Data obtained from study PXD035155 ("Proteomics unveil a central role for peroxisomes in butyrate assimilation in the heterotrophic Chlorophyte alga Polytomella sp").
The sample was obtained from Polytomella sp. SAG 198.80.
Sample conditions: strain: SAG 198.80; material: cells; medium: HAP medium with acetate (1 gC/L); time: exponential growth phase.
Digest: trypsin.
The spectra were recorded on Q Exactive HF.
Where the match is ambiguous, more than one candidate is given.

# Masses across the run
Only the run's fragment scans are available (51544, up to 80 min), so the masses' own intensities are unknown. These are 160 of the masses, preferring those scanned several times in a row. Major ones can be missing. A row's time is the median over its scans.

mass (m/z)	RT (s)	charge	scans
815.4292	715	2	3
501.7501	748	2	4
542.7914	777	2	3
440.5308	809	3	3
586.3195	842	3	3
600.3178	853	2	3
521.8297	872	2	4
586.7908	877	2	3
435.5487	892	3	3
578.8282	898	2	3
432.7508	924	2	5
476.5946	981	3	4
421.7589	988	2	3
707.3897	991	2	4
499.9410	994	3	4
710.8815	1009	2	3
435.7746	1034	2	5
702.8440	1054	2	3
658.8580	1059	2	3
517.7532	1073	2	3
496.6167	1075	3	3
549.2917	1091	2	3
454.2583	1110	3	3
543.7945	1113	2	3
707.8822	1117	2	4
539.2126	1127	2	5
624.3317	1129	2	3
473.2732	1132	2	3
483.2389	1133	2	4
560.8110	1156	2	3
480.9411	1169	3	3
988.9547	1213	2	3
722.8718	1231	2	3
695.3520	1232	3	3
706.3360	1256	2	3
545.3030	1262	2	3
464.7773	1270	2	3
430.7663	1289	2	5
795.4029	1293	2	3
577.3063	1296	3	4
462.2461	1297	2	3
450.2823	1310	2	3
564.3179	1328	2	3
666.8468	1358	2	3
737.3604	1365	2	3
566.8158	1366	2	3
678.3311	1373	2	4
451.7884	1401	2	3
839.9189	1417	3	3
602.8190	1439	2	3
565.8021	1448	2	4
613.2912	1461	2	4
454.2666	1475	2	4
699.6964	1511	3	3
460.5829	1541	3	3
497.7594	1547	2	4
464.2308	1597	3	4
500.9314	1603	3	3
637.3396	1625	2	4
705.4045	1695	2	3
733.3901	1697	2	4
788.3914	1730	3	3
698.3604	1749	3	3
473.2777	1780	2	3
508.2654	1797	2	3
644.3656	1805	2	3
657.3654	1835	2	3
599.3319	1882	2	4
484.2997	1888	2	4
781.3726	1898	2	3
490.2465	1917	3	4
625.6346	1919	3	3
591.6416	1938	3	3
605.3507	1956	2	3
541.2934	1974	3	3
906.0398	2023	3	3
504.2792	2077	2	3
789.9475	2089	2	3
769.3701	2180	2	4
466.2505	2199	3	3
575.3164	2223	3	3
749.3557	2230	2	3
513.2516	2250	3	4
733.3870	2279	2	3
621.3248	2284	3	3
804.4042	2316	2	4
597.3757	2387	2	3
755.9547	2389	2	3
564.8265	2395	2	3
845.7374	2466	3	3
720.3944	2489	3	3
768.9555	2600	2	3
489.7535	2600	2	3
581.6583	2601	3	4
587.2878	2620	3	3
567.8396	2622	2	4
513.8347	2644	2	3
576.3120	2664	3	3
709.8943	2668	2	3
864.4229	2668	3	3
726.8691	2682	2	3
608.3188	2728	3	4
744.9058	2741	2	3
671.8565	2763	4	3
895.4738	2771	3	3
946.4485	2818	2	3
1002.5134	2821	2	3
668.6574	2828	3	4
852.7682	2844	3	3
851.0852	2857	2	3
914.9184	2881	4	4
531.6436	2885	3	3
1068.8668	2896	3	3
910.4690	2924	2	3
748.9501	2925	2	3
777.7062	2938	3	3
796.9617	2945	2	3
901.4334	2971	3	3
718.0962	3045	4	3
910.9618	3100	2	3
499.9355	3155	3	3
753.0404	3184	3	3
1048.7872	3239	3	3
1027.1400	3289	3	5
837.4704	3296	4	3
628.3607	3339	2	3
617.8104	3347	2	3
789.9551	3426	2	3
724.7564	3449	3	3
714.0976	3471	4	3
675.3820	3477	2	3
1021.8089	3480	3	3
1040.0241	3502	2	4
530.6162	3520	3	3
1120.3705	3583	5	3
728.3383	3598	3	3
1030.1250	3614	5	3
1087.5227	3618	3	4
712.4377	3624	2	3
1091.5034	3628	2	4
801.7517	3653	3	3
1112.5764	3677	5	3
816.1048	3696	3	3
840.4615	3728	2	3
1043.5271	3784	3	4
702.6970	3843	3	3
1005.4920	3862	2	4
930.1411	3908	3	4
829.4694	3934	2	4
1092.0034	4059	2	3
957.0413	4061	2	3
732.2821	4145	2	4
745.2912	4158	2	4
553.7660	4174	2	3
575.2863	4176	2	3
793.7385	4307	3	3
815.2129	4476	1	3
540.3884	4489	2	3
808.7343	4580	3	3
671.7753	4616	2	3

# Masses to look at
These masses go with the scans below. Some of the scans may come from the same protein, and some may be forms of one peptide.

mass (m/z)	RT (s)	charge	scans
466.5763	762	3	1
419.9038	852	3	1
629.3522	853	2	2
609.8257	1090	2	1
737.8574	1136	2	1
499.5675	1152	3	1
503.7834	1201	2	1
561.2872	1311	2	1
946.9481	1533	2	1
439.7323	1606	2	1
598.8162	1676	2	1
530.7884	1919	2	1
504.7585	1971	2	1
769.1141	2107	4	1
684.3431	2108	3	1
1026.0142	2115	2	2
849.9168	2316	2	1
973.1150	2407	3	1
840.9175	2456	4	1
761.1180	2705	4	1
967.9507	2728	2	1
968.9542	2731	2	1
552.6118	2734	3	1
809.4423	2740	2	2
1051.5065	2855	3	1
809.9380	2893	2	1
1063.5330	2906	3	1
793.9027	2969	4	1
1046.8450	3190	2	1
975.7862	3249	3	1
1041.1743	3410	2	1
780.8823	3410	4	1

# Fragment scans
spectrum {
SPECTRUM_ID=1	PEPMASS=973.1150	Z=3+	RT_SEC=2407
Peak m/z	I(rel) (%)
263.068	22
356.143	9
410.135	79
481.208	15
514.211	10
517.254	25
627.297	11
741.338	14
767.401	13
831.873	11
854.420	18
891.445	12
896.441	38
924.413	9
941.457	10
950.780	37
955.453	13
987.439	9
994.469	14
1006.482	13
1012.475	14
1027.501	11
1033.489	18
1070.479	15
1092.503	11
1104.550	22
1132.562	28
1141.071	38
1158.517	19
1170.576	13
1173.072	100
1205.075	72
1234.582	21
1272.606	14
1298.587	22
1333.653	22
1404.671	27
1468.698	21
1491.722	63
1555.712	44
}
Best match: M(ox)DFVPEESALNLSAVEVDKDTM(diox)AMVK
Conf.: very low
Other contenders: M(ox)DFVPEESALNLSAVEVDKDTMAM(diox)VK, very low
Annotation, taking the likeliest candidate:
* 955.453 = y8
* 1070.479 = y9
* 1298.587 = y11
* 1468.698 = y13
* 1555.712 = y14
* 1027.501 = y19++
* 1205.075 = y22++
* 263.068 = b2
* 410.135 = b3
* 356.143 = int PEE
* 514.211 = int PEESA
* 627.297 = int PEESAL

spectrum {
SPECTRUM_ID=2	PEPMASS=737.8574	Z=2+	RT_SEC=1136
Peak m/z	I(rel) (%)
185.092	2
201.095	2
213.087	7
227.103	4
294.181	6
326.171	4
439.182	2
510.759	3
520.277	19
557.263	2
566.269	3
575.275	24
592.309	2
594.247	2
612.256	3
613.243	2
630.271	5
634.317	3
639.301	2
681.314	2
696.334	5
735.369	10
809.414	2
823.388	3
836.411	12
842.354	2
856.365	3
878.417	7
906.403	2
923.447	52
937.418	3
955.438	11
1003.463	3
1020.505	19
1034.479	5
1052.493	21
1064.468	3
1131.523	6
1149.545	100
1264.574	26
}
Best match: LPDPESTTNPEFK
Conf.: very high
Other contenders: none in contention
Annotation:
* 294.181 = y2
* 520.277 = y4
* 634.317 = y5
* 735.369 = y6
* 836.411 = y7
* 923.447 = y8
* 1149.545 = y10
* 575.275 = y10++
* 1264.574 = y11
* 681.314 = y12++
* 326.171 = b3
* 639.301 = b6
* 955.438 = b9
* 1052.493 = b10
* 1131.523 = y10-H2O
* 566.269 = y10-H2O++
* 823.388 = b8-H2O
* 937.418 = b9-H2O
* 1034.479 = b10-H2O
* 185.092 = int PD-CO
* 213.087 = int PD
* 227.103 = int PE
* 439.182 = int PDPE
* 630.271 = int PESTTN

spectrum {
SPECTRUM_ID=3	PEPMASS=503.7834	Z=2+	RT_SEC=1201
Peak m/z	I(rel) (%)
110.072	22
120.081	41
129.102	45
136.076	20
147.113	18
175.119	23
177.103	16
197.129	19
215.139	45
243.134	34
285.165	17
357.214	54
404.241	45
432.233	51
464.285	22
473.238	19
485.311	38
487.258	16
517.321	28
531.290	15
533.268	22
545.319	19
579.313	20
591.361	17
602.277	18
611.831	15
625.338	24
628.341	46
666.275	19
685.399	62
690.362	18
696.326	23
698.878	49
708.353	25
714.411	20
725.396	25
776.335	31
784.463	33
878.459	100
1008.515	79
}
Best match: KGIEDLGFK
Conf.: very high
Other contenders: none in contention
Annotation:
* 147.113 = y1
* 464.285 = y4
* 579.313 = y5
* 708.353 = y6
* 878.459 = y8
* 129.102 = y1-H2O
* 120.081 = immonium F

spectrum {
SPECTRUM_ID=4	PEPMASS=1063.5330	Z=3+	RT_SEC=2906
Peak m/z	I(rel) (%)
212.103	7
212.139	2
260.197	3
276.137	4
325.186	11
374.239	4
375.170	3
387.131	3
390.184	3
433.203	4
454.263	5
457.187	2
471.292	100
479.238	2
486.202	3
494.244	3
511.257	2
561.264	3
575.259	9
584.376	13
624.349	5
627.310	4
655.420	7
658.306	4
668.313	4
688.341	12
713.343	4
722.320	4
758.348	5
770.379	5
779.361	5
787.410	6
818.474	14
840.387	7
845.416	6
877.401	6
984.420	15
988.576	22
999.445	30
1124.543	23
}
Best match: M(ox)KNNAIVGNIGHFDNEIDMAGLYAIPNIK
Conf.: high
Other contenders: none in contention
Annotation:
* 260.197 = y2
* 374.239 = y3
* 471.292 = y4
* 584.376 = y5
* 655.420 = y6
* 818.474 = y7
* 988.576 = y9
* 276.137 = b2
* 390.184 = b3
* 575.259 = b5
* 688.341 = b6
* 787.410 = b7
* 454.263 = y4-NH3
* 212.139 = b2-CH4SO
* 624.349 = b6-CH4SO
* 770.379 = b7-NH3
* 877.401 = b16-NH3++
* 212.103 = int PN
* 325.186 = int IPN

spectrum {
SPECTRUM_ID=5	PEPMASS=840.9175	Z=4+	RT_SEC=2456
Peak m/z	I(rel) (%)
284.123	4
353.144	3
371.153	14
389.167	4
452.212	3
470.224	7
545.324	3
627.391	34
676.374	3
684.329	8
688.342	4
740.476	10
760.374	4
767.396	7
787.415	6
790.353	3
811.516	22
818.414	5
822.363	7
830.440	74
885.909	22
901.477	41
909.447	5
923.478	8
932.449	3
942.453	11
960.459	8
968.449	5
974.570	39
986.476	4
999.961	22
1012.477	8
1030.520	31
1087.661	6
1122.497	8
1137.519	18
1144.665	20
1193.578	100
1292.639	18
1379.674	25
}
Best match: M(ox)KNNAIVGNIGHFDNEIDM(ox)AGLYAIPNIKR
Conf.: high
Other contenders: none in contention
Annotation:
* 627.391 = y5
* 740.476 = y6
* 811.516 = y7
* 974.570 = y8
* 1087.661 = y9
* 1144.665 = y10
* 688.342 = b6
* 787.415 = b7
* 885.909 = b16++
* 942.453 = b17++
* 999.961 = b18++
* 1137.519 = b21++
* 1193.578 = y21-NH3++

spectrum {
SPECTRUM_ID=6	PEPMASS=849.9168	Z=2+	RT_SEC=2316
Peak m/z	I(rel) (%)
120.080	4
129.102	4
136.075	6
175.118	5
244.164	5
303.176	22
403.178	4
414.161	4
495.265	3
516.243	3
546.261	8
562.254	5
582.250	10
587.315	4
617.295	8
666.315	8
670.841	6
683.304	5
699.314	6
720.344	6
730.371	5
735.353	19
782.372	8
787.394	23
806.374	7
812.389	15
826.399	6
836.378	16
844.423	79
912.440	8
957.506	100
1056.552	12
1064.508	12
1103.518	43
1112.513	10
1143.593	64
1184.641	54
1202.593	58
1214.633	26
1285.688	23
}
Best match: SYYAASVLGGLAGADQR
Conf.: very high
Other contenders: none in contention
Annotation:
* 175.118 = y1
* 303.176 = y2
* 546.261 = y5
* 617.295 = y6
* 730.371 = y7
* 787.394 = y8
* 844.423 = y9
* 957.506 = y10
* 1056.552 = y11
* 1143.593 = y12
* 1214.633 = y13
* 1285.688 = y14
* 414.161 = b3
* 912.440 = b9
* 826.399 = y9-H2O
* 136.075 = immonium Y

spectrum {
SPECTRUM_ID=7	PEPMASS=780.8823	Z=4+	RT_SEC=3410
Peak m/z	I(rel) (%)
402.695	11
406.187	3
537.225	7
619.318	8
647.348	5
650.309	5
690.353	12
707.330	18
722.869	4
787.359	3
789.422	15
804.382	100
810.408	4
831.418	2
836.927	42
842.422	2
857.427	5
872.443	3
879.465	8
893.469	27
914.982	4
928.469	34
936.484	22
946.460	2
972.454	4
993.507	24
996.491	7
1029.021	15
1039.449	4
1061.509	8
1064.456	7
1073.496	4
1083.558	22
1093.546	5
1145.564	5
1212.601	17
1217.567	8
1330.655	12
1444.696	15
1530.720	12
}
Best match: VKDIAEADFGRLELDLAEAEMPGLMAC(cam)R
Conf.: high
Other contenders: none in contention
Annotation:
* 406.187 = y3
* 537.225 = y4
* 650.309 = y5
* 707.330 = y6
* 804.382 = y7
* 402.695 = y7++
* 1064.456 = y9
* 842.422 = b8
* 722.869 = b13++
* 836.927 = b15++
* 893.469 = b16++
* 993.507 = b18++
* 1029.021 = b19++
* 1093.546 = b20++
* 787.359 = y7-NH3
* 972.454 = b9-NH3
Probably co-isolated: AYLEFFVAPEAFR, 2+, precursor 780.40. Ions: y5 619.318, y6 690.353, y7 789.422, y8 936.484, y9 1083.558, y10 1212.601

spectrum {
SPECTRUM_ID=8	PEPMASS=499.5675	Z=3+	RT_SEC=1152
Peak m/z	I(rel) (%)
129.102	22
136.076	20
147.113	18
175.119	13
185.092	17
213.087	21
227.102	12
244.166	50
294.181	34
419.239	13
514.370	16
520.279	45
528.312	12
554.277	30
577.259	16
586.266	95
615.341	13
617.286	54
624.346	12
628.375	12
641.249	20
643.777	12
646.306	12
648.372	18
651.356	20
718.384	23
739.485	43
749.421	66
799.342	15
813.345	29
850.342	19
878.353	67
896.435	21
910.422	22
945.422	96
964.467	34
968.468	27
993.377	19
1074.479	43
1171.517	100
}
Relative to scan 2, this peptide measures about 21.98 Da heavier. The peaks in common include that scan's y2 and y4. Moved by the same mass, divided by the ion's charge: scan 2's b10 to 1074.479, y10 to 1171.517, y10++ to 586.266.
Best match: LPDPESTTNPEFK, carrying a sodium ion in place of a proton (+21.982 Da) at an undetermined site
Conf.: high
Other contenders: none in contention
Annotation:
* 147.113 = y1
* 294.181 = y2
* 520.279 = y4
* 1171.517 = y10
* 586.266 = y10++
* 643.777 = y11++
* 1074.479 = b10
* 129.102 = y1-H2O
* 617.286 = y5-NH3
* 577.259 = y10-H2O++

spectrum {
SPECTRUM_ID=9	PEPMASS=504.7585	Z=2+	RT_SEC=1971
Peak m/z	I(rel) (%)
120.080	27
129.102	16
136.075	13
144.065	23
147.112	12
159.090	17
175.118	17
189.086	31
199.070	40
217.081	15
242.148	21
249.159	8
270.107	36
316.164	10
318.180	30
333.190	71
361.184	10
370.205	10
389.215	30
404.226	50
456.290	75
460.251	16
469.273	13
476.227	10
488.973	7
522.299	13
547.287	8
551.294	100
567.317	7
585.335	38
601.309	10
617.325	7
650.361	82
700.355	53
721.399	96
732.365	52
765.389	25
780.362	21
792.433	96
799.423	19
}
Best match: DTAAVFAWK
Conf.: very high
Other contenders: none in contention
Annotation:
* 147.112 = y1
* 333.190 = y2
* 404.226 = y3
* 551.294 = y4
* 650.361 = y5
* 721.399 = y6
* 792.433 = y7
* 217.081 = b2
* 129.102 = y1-H2O
* 316.164 = y2-NH3
* 199.070 = b2-H2O
* 270.107 = b3-H2O
* 189.086 = a2
* 318.180 = int AVF
* 389.215 = int AAVF
* 120.080 = immonium F
* 159.090 = immonium W
Probably co-isolated: AGIQVIQVDEPAIR, 3+, precursor 503.62. Ions: y1 175.118, b3 242.148, b4 370.205, y4 456.290, b5 469.273, y5 585.335, y6 700.355, y7 799.423

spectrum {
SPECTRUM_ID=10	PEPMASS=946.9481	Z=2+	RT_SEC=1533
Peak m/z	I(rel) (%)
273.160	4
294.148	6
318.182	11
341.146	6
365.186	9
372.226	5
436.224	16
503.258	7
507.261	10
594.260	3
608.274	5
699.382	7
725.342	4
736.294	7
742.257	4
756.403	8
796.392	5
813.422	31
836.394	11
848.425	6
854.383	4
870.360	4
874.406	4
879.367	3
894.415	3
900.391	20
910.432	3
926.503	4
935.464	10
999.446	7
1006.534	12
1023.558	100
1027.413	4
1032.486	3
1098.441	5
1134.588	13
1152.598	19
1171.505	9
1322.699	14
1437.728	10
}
Best match: VAFIAGYGDVGKGC(triox)AAAM(ox)K
Conf.: very low
Other contenders: none in contention
Annotation:
* 294.148 = y2
* 365.186 = y3
* 436.224 = y4
* 507.261 = y5
* 900.391 = y9
* 1171.505 = y12
* 318.182 = b3
* 372.226 = y4-CH4SO
* 594.260 = y6-CH4SO
* 836.394 = y9-CH4SO
* 935.464 = y10-CH4SO

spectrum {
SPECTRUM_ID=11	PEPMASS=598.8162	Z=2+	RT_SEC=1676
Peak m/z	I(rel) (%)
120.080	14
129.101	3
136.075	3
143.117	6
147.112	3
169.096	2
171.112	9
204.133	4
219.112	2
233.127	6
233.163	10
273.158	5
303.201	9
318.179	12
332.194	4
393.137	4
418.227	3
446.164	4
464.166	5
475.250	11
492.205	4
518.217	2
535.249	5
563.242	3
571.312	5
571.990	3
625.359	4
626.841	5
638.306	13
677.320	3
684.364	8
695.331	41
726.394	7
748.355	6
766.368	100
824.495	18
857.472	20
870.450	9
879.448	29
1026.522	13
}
Best match: VAFIAGYGDVGK
Conf.: very high
Other contenders: none in contention
Annotation:
* 147.112 = y1
* 204.133 = y2
* 303.201 = y3
* 418.227 = y4
* 475.250 = y5
* 638.306 = y6
* 695.331 = y7
* 766.368 = y8
* 879.448 = y9
* 1026.522 = y10
* 171.112 = b2
* 318.179 = b3
* 129.101 = y1-H2O
* 677.320 = y7-H2O
* 748.355 = y8-H2O
* 143.117 = a2
* 219.112 = int AF
* 332.194 = int AFI
* 393.137 = int GYGD
* 120.080 = immonium F
* 136.075 = immonium Y

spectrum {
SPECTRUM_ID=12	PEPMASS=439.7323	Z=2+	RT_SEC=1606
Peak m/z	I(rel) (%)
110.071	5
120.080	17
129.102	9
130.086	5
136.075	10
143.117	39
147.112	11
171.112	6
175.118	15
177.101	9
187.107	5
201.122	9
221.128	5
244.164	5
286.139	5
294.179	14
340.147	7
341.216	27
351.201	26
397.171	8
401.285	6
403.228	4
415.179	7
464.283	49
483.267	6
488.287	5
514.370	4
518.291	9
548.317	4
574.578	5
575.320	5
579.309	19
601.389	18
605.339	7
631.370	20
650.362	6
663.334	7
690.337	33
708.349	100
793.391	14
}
Compared with scan 3, the neutral mass is about 128.10 Da lighter. The peaks in common include scan 3's y1, y4, y5 and y6.
Best match: GIEDLGFK
Conf.: very high
Other contenders: none in contention
Annotation:
* 147.112 = y1
* 294.179 = y2
* 351.201 = y3
* 464.283 = y4
* 579.309 = y5
* 708.349 = y6
* 171.112 = b2
* 415.179 = b4
* 129.102 = y1-H2O
* 130.086 = y1-NH3
* 690.337 = y6-H2O
* 397.171 = b4-H2O
* 143.117 = a2
* 286.139 = int DLG
* 120.080 = immonium F

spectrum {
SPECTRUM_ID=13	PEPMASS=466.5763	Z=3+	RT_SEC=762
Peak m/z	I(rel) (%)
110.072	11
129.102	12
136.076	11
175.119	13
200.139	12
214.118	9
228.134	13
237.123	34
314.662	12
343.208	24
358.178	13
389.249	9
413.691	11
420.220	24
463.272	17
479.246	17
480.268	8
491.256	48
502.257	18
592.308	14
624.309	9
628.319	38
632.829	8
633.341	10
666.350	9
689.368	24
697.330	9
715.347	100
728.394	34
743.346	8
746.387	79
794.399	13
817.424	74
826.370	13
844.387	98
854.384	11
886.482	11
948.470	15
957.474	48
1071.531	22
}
Best match: VNLNLESHASSAR
Conf.: very high
Other contenders: none in contention
Annotation:
* 175.119 = y1
* 420.220 = y4
* 491.256 = y5
* 628.319 = y6
* 314.662 = y6++
* 715.347 = y7
* 358.178 = y7++
* 844.387 = y8
* 957.474 = y9
* 479.246 = y9++
* 214.118 = b2
* 237.123 = y5-H2O++
* 697.330 = y7-H2O
* 413.691 = y8-H2O++
* 666.350 = b6-NH3
* 200.139 = int NL-CO
* 228.134 = int NL
* 110.072 = immonium H
Probably co-isolated: TYADMAGPEMGKK, 3+, precursor 466.88. Ions: y4 463.272, y6 689.368, y7 746.387, y8 817.424, y9 948.470

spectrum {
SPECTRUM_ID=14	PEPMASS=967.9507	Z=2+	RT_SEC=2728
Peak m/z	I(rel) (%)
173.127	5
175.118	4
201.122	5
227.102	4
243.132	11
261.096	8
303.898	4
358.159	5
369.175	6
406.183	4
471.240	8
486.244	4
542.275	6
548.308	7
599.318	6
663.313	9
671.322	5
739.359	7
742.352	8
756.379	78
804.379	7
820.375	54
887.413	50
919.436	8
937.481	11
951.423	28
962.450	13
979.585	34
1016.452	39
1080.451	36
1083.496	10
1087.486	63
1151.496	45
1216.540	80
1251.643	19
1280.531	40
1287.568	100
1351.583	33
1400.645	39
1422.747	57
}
Best match: LELDLAEAEMPGLM(ox)AC(cam)R
Conf.: very high
Other contenders: none in contention
Annotation:
* 175.118 = y1
* 406.183 = y3
* 820.375 = y7
* 951.423 = y8
* 1080.451 = y9
* 1151.496 = y10
* 1280.531 = y11
* 1351.583 = y12
* 243.132 = b2
* 471.240 = b4
* 756.379 = y7-CH4SO
* 887.413 = y8-CH4SO
* 1016.452 = y9-CH4SO
* 1216.540 = y11-CH4SO
* 1287.568 = y12-CH4SO
* 358.159 = int ELD

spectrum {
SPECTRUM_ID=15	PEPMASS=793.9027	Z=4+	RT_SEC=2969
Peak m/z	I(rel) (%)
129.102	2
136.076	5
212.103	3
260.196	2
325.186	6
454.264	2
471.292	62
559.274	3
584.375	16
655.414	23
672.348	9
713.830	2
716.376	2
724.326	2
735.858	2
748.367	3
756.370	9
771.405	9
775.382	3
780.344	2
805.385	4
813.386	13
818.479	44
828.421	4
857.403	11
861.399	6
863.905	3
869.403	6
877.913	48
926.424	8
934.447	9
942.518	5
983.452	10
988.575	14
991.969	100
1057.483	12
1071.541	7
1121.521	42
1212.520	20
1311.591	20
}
Against scan 4, this peptide measures about 16.00 Da lighter. The peaks in common include scan 4's y2, y4, y5, y6, y7 and y9. Shifted by that mass: that scan's b5 to 559.274, b6 to 672.348, b7 to 771.405.
Best match: MKNNAIVGNIGHFDNEIDMAGLYAIPNIK
Conf.: very high
Other contenders: none in contention
Annotation:
* 260.196 = y2
* 471.292 = y4
* 584.375 = y5
* 655.414 = y6
* 818.479 = y7
* 988.575 = y9
* 559.274 = b5
* 672.348 = b6
* 771.405 = b7
* 756.370 = b14++
* 813.386 = b15++
* 877.913 = b16++
* 934.447 = b17++
* 991.969 = b18++
* 1057.483 = b19++
* 1121.521 = b21++
* 129.102 = y1-H2O
* 454.264 = y4-NH3
* 869.403 = b16-NH3++
* 983.452 = b18-NH3++
* 212.103 = int PN
* 325.186 = int IPN
* 136.076 = immonium Y

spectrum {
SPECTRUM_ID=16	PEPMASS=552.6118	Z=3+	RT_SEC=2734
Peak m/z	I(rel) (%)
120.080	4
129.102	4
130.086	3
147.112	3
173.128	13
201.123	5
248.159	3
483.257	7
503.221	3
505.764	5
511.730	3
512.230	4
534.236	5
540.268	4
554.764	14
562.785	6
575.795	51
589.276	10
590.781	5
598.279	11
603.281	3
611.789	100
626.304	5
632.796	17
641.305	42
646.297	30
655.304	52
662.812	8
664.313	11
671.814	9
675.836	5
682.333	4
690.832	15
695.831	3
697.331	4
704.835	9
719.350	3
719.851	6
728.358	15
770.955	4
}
Best match: SLLFPAINVNDSVTK with a calcium ion in place of two protons (+37.947 Da) (unlocalised)
Conf.: low
Other contenders: none in contention
Annotation:
* 147.112 = y1
* 248.159 = y2
* 598.279 = y11++
* 671.814 = y12++
* 728.358 = y13++
* 201.123 = b2
* 129.102 = y1-H2O
* 130.086 = y1-NH3
* 589.276 = y11-H2O++
* 662.812 = y12-H2O++
* 719.350 = y13-H2O++
* 173.128 = a2
* 120.080 = immonium F

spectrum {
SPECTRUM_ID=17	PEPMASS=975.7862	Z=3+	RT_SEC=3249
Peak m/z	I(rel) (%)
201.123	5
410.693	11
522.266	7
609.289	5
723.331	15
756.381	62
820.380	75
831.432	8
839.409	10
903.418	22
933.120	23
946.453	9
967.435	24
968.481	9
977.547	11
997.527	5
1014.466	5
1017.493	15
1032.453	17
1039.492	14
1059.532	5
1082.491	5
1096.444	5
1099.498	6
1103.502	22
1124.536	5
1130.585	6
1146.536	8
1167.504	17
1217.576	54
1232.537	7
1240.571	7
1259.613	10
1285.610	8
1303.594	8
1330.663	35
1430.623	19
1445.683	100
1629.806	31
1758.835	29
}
Best match: DIAEADFGRLELDLAEAEM(ox)PGLM(ox)AC(cam)R
Conf.: high
Other contenders: none in contention
Annotation:
* 723.331 = y6
* 820.380 = y7
* 410.693 = y7++
* 1096.444 = y9
* 1167.504 = y10
* 1217.576 = b11
* 609.289 = b11++
* 1330.663 = b12
* 1445.683 = b13
* 1629.806 = b15
* 1758.835 = b16
* 756.381 = y7-CH4SO
* 903.418 = y8-CH4SO
* 1032.453 = y9-CH4SO
* 1232.537 = y11-CH4SO
* 967.435 = y17-NH3++
* 1240.571 = y22-NH3++
* 201.123 = a2

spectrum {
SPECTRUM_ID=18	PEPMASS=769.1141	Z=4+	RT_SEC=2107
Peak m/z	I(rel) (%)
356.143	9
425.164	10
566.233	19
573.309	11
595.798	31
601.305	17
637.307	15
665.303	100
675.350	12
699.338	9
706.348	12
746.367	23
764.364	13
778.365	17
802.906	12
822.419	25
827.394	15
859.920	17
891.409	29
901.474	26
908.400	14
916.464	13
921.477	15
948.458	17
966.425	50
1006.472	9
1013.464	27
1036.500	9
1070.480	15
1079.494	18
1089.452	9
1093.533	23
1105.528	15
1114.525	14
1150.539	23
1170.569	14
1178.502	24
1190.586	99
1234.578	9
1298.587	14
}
Best match: RM(ox)DFVPEESALNLSAVEVDKDTM(diox)AMVK
Conf.: very low
Other contenders: RM(ox)DFVPEESALNLSAVEVDKDTMAM(diox)VK, very low
Annotation, taking the likeliest candidate:
* 1070.480 = y9
* 1298.587 = y11
* 699.338 = y12++
* 778.365 = y14++
* 948.458 = y17++
* 566.233 = b4
* 665.303 = b5
* 891.409 = b7
* 1178.502 = b10
* 601.305 = b5-CH4SO
* 827.394 = b7-CH4SO
* 1089.452 = b9-H2O
* 637.307 = a5
* 356.143 = int PEE

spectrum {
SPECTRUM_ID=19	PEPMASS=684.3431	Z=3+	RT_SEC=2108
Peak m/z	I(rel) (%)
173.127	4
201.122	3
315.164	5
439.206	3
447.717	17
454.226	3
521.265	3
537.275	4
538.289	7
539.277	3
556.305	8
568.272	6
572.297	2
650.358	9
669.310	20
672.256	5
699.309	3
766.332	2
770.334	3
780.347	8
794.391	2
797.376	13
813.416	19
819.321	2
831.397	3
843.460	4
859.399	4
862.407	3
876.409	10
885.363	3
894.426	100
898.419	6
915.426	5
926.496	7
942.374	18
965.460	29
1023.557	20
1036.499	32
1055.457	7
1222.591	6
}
Best match: SLNLGAIC(cam)SVAAPQTNSGYK
Conf.: very high
Other contenders: none in contention
Annotation:
* 454.226 = y4
* 568.272 = y5
* 669.310 = y6
* 797.376 = y7
* 894.426 = y8
* 447.717 = y8++
* 965.460 = y9
* 1036.499 = y10
* 1222.591 = y12
* 201.122 = b2
* 315.164 = b3
* 556.305 = b6
* 780.347 = y7-NH3
* 876.409 = y8-H2O
* 439.206 = y8-NH3++
* 538.289 = b6-H2O
* 539.277 = b6-NH3
* 173.127 = a2

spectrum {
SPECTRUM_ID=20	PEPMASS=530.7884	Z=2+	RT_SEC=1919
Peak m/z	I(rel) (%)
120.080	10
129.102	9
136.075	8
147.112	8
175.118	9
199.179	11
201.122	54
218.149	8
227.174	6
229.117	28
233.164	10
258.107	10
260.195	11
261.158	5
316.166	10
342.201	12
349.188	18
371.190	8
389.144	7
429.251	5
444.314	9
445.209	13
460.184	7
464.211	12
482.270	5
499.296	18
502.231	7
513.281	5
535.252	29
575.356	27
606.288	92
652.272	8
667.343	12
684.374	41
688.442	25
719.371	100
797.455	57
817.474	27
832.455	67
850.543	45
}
Best match: DILLAADMAK
Conf.: very high
Other contenders: none in contention
Annotation:
* 147.112 = y1
* 218.149 = y2
* 349.188 = y3
* 464.211 = y4
* 535.252 = y5
* 606.288 = y6
* 719.371 = y7
* 832.455 = y8
* 229.117 = b2
* 342.201 = b3
* 129.102 = y1-H2O
* 201.122 = a2
* 199.179 = int IL-CO
* 227.174 = int IL
* 258.107 = int AAD
* 371.190 = int LAAD
* 389.144 = int AADM

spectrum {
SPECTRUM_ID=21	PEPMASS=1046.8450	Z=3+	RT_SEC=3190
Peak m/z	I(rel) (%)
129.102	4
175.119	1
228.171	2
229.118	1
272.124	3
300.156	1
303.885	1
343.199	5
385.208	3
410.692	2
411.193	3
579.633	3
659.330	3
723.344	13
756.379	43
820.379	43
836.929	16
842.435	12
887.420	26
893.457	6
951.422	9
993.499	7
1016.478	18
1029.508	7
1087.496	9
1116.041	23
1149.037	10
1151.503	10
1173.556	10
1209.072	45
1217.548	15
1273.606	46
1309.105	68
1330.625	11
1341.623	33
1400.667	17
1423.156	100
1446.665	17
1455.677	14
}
Best match: VKDIAEADFGRLELDLAEAEMPGLM(ox)AC(cam)R picked at isotope +2
Conf.: moderate
Other contenders: VKDIAEADFGRLELDLAEAEMP(ox)GLMAC(cam)R picked at isotope +2, very low
Annotation, taking the likeliest candidate:
* 175.119 = y1
* 820.379 = y7
* 410.692 = y7++
* 951.422 = y8
* 1151.503 = y10
* 228.171 = b2
* 343.199 = b3
* 842.435 = b8
* 836.929 = b15++
* 993.499 = b18++
* 659.330 = y6-CH4SO
* 756.379 = y7-CH4SO
* 887.420 = y8-CH4SO
* 1087.496 = y10-CH4SO
* 1400.667 = y13-CH4SO
* 1446.665 = y13-H2O
* 272.124 = int AEA
* 300.156 = int DIA
* 385.208 = int IAEA
* 411.193 = y7++ isotope

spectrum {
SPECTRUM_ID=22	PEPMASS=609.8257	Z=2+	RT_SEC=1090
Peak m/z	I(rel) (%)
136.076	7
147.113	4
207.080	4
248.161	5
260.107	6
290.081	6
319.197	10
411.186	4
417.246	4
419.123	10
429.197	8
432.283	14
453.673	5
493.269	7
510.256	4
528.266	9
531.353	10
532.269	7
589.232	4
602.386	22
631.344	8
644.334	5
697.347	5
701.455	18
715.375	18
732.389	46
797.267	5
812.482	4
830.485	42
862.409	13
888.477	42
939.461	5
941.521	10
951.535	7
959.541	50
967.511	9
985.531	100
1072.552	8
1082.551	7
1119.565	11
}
Best match: VC(cam)EEVAVIATK
Conf.: very high
Other contenders: none in contention
Annotation:
* 147.113 = y1
* 248.161 = y2
* 319.197 = y3
* 432.283 = y4
* 531.353 = y5
* 602.386 = y6
* 701.455 = y7
* 959.541 = y9
* 1119.565 = y10
* 260.107 = b2
* 812.482 = y8-H2O
* 941.521 = y9-H2O
* 419.123 = int C(cam)EE
* 429.197 = int EEVA
Probably co-isolated: M(ox)SPGVTVDELR, 2+, precursor 610.30. Ions: y3 417.246, y4 532.269, y5 631.344, y6 732.389, y8 888.477, y9 985.531

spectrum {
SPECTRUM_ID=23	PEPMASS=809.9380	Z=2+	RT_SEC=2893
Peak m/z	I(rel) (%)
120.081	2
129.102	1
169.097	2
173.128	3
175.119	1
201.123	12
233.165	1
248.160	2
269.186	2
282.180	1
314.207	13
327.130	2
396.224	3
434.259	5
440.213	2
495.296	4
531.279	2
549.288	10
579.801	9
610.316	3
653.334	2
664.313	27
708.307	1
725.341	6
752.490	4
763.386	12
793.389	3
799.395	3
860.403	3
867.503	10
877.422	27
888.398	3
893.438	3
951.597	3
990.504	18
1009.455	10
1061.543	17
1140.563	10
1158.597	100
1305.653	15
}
Best match: SLLFPAINVN(deam)DSVTK
Conf.: very high
Other contenders: none in contention
Annotation:
* 248.160 = y2
* 434.259 = y4
* 549.288 = y5
* 664.313 = y6
* 763.386 = y7
* 877.422 = y8
* 990.504 = y9
* 1061.543 = y10
* 531.279 = y10++
* 1158.597 = y11
* 579.801 = y11++
* 1305.653 = y12
* 653.334 = y12++
* 201.123 = b2
* 314.207 = b3
* 129.102 = y1-H2O
* 860.403 = y8-NH3
* 173.128 = a2
* 169.097 = int PA
* 282.180 = int PAI
* 396.224 = int PAIN
* 610.316 = int PAINVN(deam)
* 120.081 = immonium F

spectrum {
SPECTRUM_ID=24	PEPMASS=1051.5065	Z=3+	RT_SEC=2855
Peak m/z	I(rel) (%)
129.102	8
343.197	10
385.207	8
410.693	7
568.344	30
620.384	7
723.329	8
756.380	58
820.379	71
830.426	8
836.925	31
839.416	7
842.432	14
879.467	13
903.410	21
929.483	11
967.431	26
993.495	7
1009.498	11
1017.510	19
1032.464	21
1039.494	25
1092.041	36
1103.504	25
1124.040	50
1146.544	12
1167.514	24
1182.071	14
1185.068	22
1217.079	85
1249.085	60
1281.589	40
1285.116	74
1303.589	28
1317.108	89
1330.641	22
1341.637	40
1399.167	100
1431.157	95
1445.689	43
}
Against scan 7, the neutral mass is about 32.00 Da heavier. Recurring here: scan 7's b8, b15++ and b18++.
Best match: VKDIAEADFGRLELDLAEAEM(ox)PGLM(ox)AC(cam)R
Conf.: high
Other contenders: none in contention
Annotation:
* 723.329 = y6
* 820.379 = y7
* 410.693 = y7++
* 967.431 = y8
* 1167.514 = y10
* 1249.085 = y22++
* 343.197 = b3
* 842.432 = b8
* 836.925 = b15++
* 993.495 = b18++
* 756.380 = y7-CH4SO
* 1032.464 = y9-CH4SO
* 1103.504 = y10-CH4SO
* 1217.079 = y22-CH4SO++
* 385.207 = int IAEA

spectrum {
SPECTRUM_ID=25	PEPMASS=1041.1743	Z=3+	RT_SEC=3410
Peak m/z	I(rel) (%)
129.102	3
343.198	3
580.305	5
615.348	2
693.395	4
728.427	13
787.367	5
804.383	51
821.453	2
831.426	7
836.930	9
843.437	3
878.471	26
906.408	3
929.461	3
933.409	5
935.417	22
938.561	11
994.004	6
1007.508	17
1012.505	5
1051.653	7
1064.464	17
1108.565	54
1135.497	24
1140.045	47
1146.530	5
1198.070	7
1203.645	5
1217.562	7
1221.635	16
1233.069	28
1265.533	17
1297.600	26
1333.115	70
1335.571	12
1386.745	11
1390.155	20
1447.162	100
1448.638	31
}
Best match: VKDIAEADFGRLELDLAEAEMPGLMAC(cam)R picked at isotope +1
Conf.: high
Other contenders: none in contention
Annotation:
* 804.383 = y7
* 935.417 = y8
* 1064.464 = y9
* 1135.497 = y10
* 1335.571 = y12
* 1448.638 = y13
* 1140.045 = y20++
* 1233.069 = y22++
* 1297.600 = y23++
* 1333.115 = y24++
* 1447.162 = y26++
* 343.198 = b3
* 836.930 = b15++
* 787.367 = y7-NH3

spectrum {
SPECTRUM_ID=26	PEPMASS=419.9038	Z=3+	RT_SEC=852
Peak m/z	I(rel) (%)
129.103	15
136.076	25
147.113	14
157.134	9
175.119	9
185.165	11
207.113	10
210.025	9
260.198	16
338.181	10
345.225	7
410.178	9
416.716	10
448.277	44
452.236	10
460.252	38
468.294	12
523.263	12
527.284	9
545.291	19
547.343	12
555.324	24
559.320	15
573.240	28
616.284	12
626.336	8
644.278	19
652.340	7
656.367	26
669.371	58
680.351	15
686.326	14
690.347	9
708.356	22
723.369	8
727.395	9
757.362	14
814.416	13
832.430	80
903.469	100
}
Best match: AAVLAYNSHALK
Conf.: very high
Other contenders: none in contention
Annotation:
* 147.113 = y1
* 260.198 = y2
* 468.294 = y4
* 555.324 = y5
* 669.371 = y6
* 832.430 = y7
* 416.716 = y7++
* 903.469 = y8
* 452.236 = y8++
* 129.103 = y1-H2O
* 652.340 = y6-NH3
* 814.416 = y7-H2O
* 410.178 = int NSHA
* 136.076 = immonium Y

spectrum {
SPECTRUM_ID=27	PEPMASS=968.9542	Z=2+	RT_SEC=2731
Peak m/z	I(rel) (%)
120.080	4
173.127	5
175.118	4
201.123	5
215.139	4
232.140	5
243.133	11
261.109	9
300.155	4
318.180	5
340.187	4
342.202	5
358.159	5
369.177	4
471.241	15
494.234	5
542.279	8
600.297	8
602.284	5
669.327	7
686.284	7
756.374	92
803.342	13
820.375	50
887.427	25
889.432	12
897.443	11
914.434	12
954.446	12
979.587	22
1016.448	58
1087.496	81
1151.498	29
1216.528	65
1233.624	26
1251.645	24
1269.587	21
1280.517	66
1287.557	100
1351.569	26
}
Best match: LELDLAEAEMPGLM(ox)AC(cam)R picked at isotope +2
Conf.: moderate
Other contenders: LELDLAEAEMP(ox)GLMAC(cam)R picked at isotope +2, very low
Annotation, taking the likeliest candidate:
* 175.118 = y1
* 820.375 = y7
* 1151.498 = y10
* 1351.569 = y12
* 243.133 = b2
* 471.241 = b4
* 1269.587 = b12
* 756.374 = y7-CH4SO
* 803.342 = y7-NH3
* 1087.496 = y10-CH4SO
* 1216.528 = y11-CH4SO
* 215.139 = a2

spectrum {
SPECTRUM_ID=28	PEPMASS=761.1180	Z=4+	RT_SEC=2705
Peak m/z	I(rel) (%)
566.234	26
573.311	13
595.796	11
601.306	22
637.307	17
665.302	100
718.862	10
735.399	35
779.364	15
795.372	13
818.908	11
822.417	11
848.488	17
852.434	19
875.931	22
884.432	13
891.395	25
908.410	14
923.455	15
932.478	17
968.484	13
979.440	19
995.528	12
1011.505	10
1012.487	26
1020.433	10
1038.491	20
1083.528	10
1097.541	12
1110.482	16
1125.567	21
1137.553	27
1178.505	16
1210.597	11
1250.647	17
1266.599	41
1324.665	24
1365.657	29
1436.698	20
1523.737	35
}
Best match: RM(ox)DFVPEESALNLSAVEVDKDTMAMVK
Conf.: very high
Other contenders: none in contention
Annotation:
* 795.372 = y7
* 923.455 = y8
* 1038.491 = y9
* 1137.553 = y10
* 1266.599 = y11
* 1365.657 = y12
* 1436.698 = y13
* 718.862 = y13++
* 1523.737 = y14
* 818.908 = y15++
* 875.931 = y16++
* 932.478 = y17++
* 1011.505 = y19++
* 566.234 = b4
* 665.302 = b5
* 891.395 = b7
* 1020.433 = b8
* 1178.505 = b10
* 601.306 = b5-CH4SO
* 637.307 = a5

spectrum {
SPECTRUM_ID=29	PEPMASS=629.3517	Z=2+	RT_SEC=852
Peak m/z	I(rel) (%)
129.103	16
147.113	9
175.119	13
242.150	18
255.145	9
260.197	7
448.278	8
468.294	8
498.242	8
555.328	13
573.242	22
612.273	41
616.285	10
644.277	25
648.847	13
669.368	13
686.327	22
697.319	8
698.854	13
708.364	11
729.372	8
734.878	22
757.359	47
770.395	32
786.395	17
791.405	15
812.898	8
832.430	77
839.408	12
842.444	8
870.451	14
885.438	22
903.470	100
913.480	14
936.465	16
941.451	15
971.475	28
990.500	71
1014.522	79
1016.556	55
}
Same neutral mass as scan 26, in a different charge state and at about the same time. The peaks in common include that scan's y1, y2, y4, y5, y6, y7 and y8.
Best match: AAVLAYNSHALK
Conf.: very high
Other contenders: none in contention
Annotation:
* 147.113 = y1
* 260.197 = y2
* 468.294 = y4
* 555.328 = y5
* 669.368 = y6
* 832.430 = y7
* 903.470 = y8
* 1016.556 = y9
* 242.150 = b3
* 129.103 = y1-H2O

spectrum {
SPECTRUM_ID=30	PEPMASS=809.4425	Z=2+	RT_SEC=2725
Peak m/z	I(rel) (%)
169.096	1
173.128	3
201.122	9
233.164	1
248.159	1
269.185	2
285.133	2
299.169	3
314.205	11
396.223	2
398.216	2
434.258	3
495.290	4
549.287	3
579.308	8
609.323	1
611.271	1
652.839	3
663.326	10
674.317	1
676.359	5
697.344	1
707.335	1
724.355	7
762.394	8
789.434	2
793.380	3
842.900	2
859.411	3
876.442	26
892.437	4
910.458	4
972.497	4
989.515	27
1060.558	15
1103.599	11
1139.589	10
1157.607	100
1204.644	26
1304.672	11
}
Relative to scan 23, the neutral mass is about 0.99 Da lighter. Recurring here: that scan's b2, b3, y2, y4 and y5. Shifted by that mass: scan 23's y6 to 663.326, y7 to 762.394, y8 to 876.442, y9 to 989.515, y10 to 1060.558.
Best match: SLLFPAINVNDSVTK
Conf.: very high
Other contenders: none in contention
Annotation:
* 248.159 = y2
* 434.258 = y4
* 549.287 = y5
* 663.326 = y6
* 762.394 = y7
* 876.442 = y8
* 989.515 = y9
* 1060.558 = y10
* 1157.607 = y11
* 579.308 = y11++
* 1304.672 = y12
* 652.839 = y12++
* 201.122 = b2
* 314.205 = b3
* 859.411 = y8-NH3
* 972.497 = y9-NH3
* 1139.589 = y11-H2O
* 173.128 = a2
* 169.096 = int PA
* 299.169 = int AIN
* 396.223 = int PAIN
* 495.290 = int PAINV

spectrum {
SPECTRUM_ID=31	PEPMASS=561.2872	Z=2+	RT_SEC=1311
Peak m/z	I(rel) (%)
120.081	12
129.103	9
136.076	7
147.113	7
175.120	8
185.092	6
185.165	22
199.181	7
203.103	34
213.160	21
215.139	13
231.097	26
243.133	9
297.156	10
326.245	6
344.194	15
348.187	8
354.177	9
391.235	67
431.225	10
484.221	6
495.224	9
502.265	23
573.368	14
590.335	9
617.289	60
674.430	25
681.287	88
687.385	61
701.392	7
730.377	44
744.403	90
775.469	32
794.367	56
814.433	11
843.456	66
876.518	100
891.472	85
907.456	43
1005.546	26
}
Best match: TEFGPAQPFK
Conf.: very high
Other contenders: none in contention
Annotation:
* 147.113 = y1
* 391.235 = y3
* 590.335 = y5
* 687.385 = y6
* 344.194 = y6++
* 744.403 = y7
* 891.472 = y8
* 231.097 = b2
* 129.103 = y1-H2O
* 502.265 = y4-NH3
* 203.103 = a2
* 297.156 = int PAQ
* 354.177 = int GPAQ
* 120.081 = immonium F

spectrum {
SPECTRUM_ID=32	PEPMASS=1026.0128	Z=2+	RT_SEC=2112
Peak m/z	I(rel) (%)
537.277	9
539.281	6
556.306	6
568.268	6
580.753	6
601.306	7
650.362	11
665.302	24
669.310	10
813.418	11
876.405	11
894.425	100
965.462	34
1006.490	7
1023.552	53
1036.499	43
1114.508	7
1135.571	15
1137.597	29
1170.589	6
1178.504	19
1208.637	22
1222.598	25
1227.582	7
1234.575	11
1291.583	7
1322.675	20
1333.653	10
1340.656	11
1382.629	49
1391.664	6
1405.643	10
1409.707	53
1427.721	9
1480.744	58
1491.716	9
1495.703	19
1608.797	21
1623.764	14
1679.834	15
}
Same neutral mass as scan 19, at another charge and at about the same time. The peaks in common include that scan's b6, y5, y6, y8, y9, y10 and y12.
Best match: SLNLGAIC(cam)SVAAPQTNSGYK
Conf.: very high
Other contenders: none in contention
Annotation:
* 568.268 = y5
* 669.310 = y6
* 894.425 = y8
* 965.462 = y9
* 1036.499 = y10
* 1135.571 = y11
* 1222.598 = y12
* 1382.629 = y13
* 1495.703 = y14
* 1623.764 = y16
* 556.306 = b6
* 876.405 = y8-H2O
* 539.281 = b6-NH3

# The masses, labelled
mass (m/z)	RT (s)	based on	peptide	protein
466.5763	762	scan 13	VNLNLESHASSAR	ATP-dependent RNA helicase (A0A7S0V161)
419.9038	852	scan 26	AAVLAYNSHALK	ATP-dependent RNA helicase (A0A7S0V161)
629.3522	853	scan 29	AAVLAYNSHALK	ATP-dependent RNA helicase (A0A7S0V161)
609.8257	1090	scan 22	VC(cam)EEVAVIATK	40S ribosomal protein S17 (A0A7S0VP61)
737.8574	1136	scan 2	LPDPESTTNPEFK	Adenosylhomocysteinase (A0A7S0UR49)
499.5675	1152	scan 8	LPDPESTTNPEFK + a sodium ion in place of a proton (+21.982 Da) (site open)	Adenosylhomocysteinase (A0A7S0UR49)
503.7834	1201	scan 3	KGIEDLGFK	ATP-dependent RNA helicase (A0A7S0V161)
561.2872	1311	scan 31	TEFGPAQPFK	Adenosylhomocysteinase (A0A7S0UR49)
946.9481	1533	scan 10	VAFIAGYGDVGKGC(triox)AAAM(ox)K (only a guess)	Adenosylhomocysteinase (A0A7S0UR49), if the peptide is right
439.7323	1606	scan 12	GIEDLGFK	ATP-dependent RNA helicase (A0A7S0V161)
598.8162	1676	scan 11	VAFIAGYGDVGK	Adenosylhomocysteinase (A0A7S0UR49)
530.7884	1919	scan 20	DILLAADMAK	Adenosylhomocysteinase (A0A7S0UR49)
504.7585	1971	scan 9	DTAAVFAWK	Adenosylhomocysteinase (A0A7S0UR49)
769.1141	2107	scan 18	RM(ox)DFVPEESALNLSAVEVDKDTM(diox)AMVK (only a guess)	40S ribosomal protein S17 (A0A7S0VP61), if the peptide is right
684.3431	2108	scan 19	SLNLGAIC(cam)SVAAPQTNSGYK	40S ribosomal protein S17 (A0A7S0VP61)
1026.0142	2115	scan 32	SLNLGAIC(cam)SVAAPQTNSGYK	40S ribosomal protein S17 (A0A7S0VP61)
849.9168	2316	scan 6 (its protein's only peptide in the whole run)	SYYAASVLGGLAGADQR	ABC transporter domain-containing protein (A0A7S0UKE2) (rests on one peptide)
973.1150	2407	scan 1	M(ox)DFVPEESALNLSAVEVDKDTM(diox)AMVK (only a guess)	40S ribosomal protein S17 (A0A7S0VP61), if the peptide is right
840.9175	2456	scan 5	M(ox)KNNAIVGNIGHFDNEIDM(ox)AGLYAIPNIKR	Adenosylhomocysteinase (A0A7S0UR49)
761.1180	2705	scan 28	RM(ox)DFVPEESALNLSAVEVDKDTMAMVK	40S ribosomal protein S17 (A0A7S0VP61)
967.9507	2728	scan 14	LELDLAEAEMPGLM(ox)AC(cam)R	Adenosylhomocysteinase (A0A7S0UR49)
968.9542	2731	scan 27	LELDLAEAEMPGLM(ox)AC(cam)R picked at isotope +2 (site uncertain)	Adenosylhomocysteinase (A0A7S0UR49)
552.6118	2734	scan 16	SLLFPAINVNDSVTK with a calcium ion in place of two protons (+37.947 Da); the site is not settled (only a guess)	Adenosylhomocysteinase (A0A7S0UR49), if the peptide is right
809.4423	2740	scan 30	SLLFPAINVNDSVTK	Adenosylhomocysteinase (A0A7S0UR49)
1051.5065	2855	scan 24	VKDIAEADFGRLELDLAEAEM(ox)PGLM(ox)AC(cam)R	Adenosylhomocysteinase (A0A7S0UR49)
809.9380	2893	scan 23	SLLFPAINVN(deam)DSVTK	Adenosylhomocysteinase (A0A7S0UR49)
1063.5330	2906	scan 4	M(ox)KNNAIVGNIGHFDNEIDMAGLYAIPNIK	Adenosylhomocysteinase (A0A7S0UR49)
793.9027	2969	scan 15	MKNNAIVGNIGHFDNEIDMAGLYAIPNIK	Adenosylhomocysteinase (A0A7S0UR49)
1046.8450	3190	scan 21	VKDIAEADFGRLELDLAEAEMPGLM(ox)AC(cam)R picked at isotope +2 (site uncertain)	Adenosylhomocysteinase (A0A7S0UR49)
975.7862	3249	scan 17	DIAEADFGRLELDLAEAEM(ox)PGLM(ox)AC(cam)R	Adenosylhomocysteinase (A0A7S0UR49)
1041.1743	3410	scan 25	VKDIAEADFGRLELDLAEAEMPGLMAC(cam)R picked at isotope +1	Adenosylhomocysteinase (A0A7S0UR49)
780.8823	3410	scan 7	VKDIAEADFGRLELDLAEAEMPGLMAC(cam)R	Adenosylhomocysteinase (A0A7S0UR49)

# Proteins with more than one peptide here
- Scans 2, 4, 5, 7, 8, 9, 11, 14, 15, 17, 20, 21, 23, 24, 25, 27, 30 and 31: 11 peptides of Adenosylhomocysteinase (PPAR00522_LOCUS1099, A0A7S0UR49, Polytomella parva). These scans cover residues 16-53, 102-110, 163-175, 221-235, 264-275 and 329-368 of its 484 residues. Scans 10 and 16 may belong here too.
- Scans 3, 12, 13, 26 and 29: 4 peptides of ATP-dependent RNA helicase (PPAR00522_LOCUS13054, A0A7S0V161, Polytomella parva). These scans cover residues 120-128, 513-524 and 549-561 of its 601 residues.
- Scans 19, 22, 28 and 32: 3 peptides of 40S ribosomal protein S17 (PPAR00522_LOCUS21847, A0A7S0VP61, Polytomella parva). These scans cover residues 34-44 and 81-127 of its 130 residues. Scans 1 and 18 may belong here too.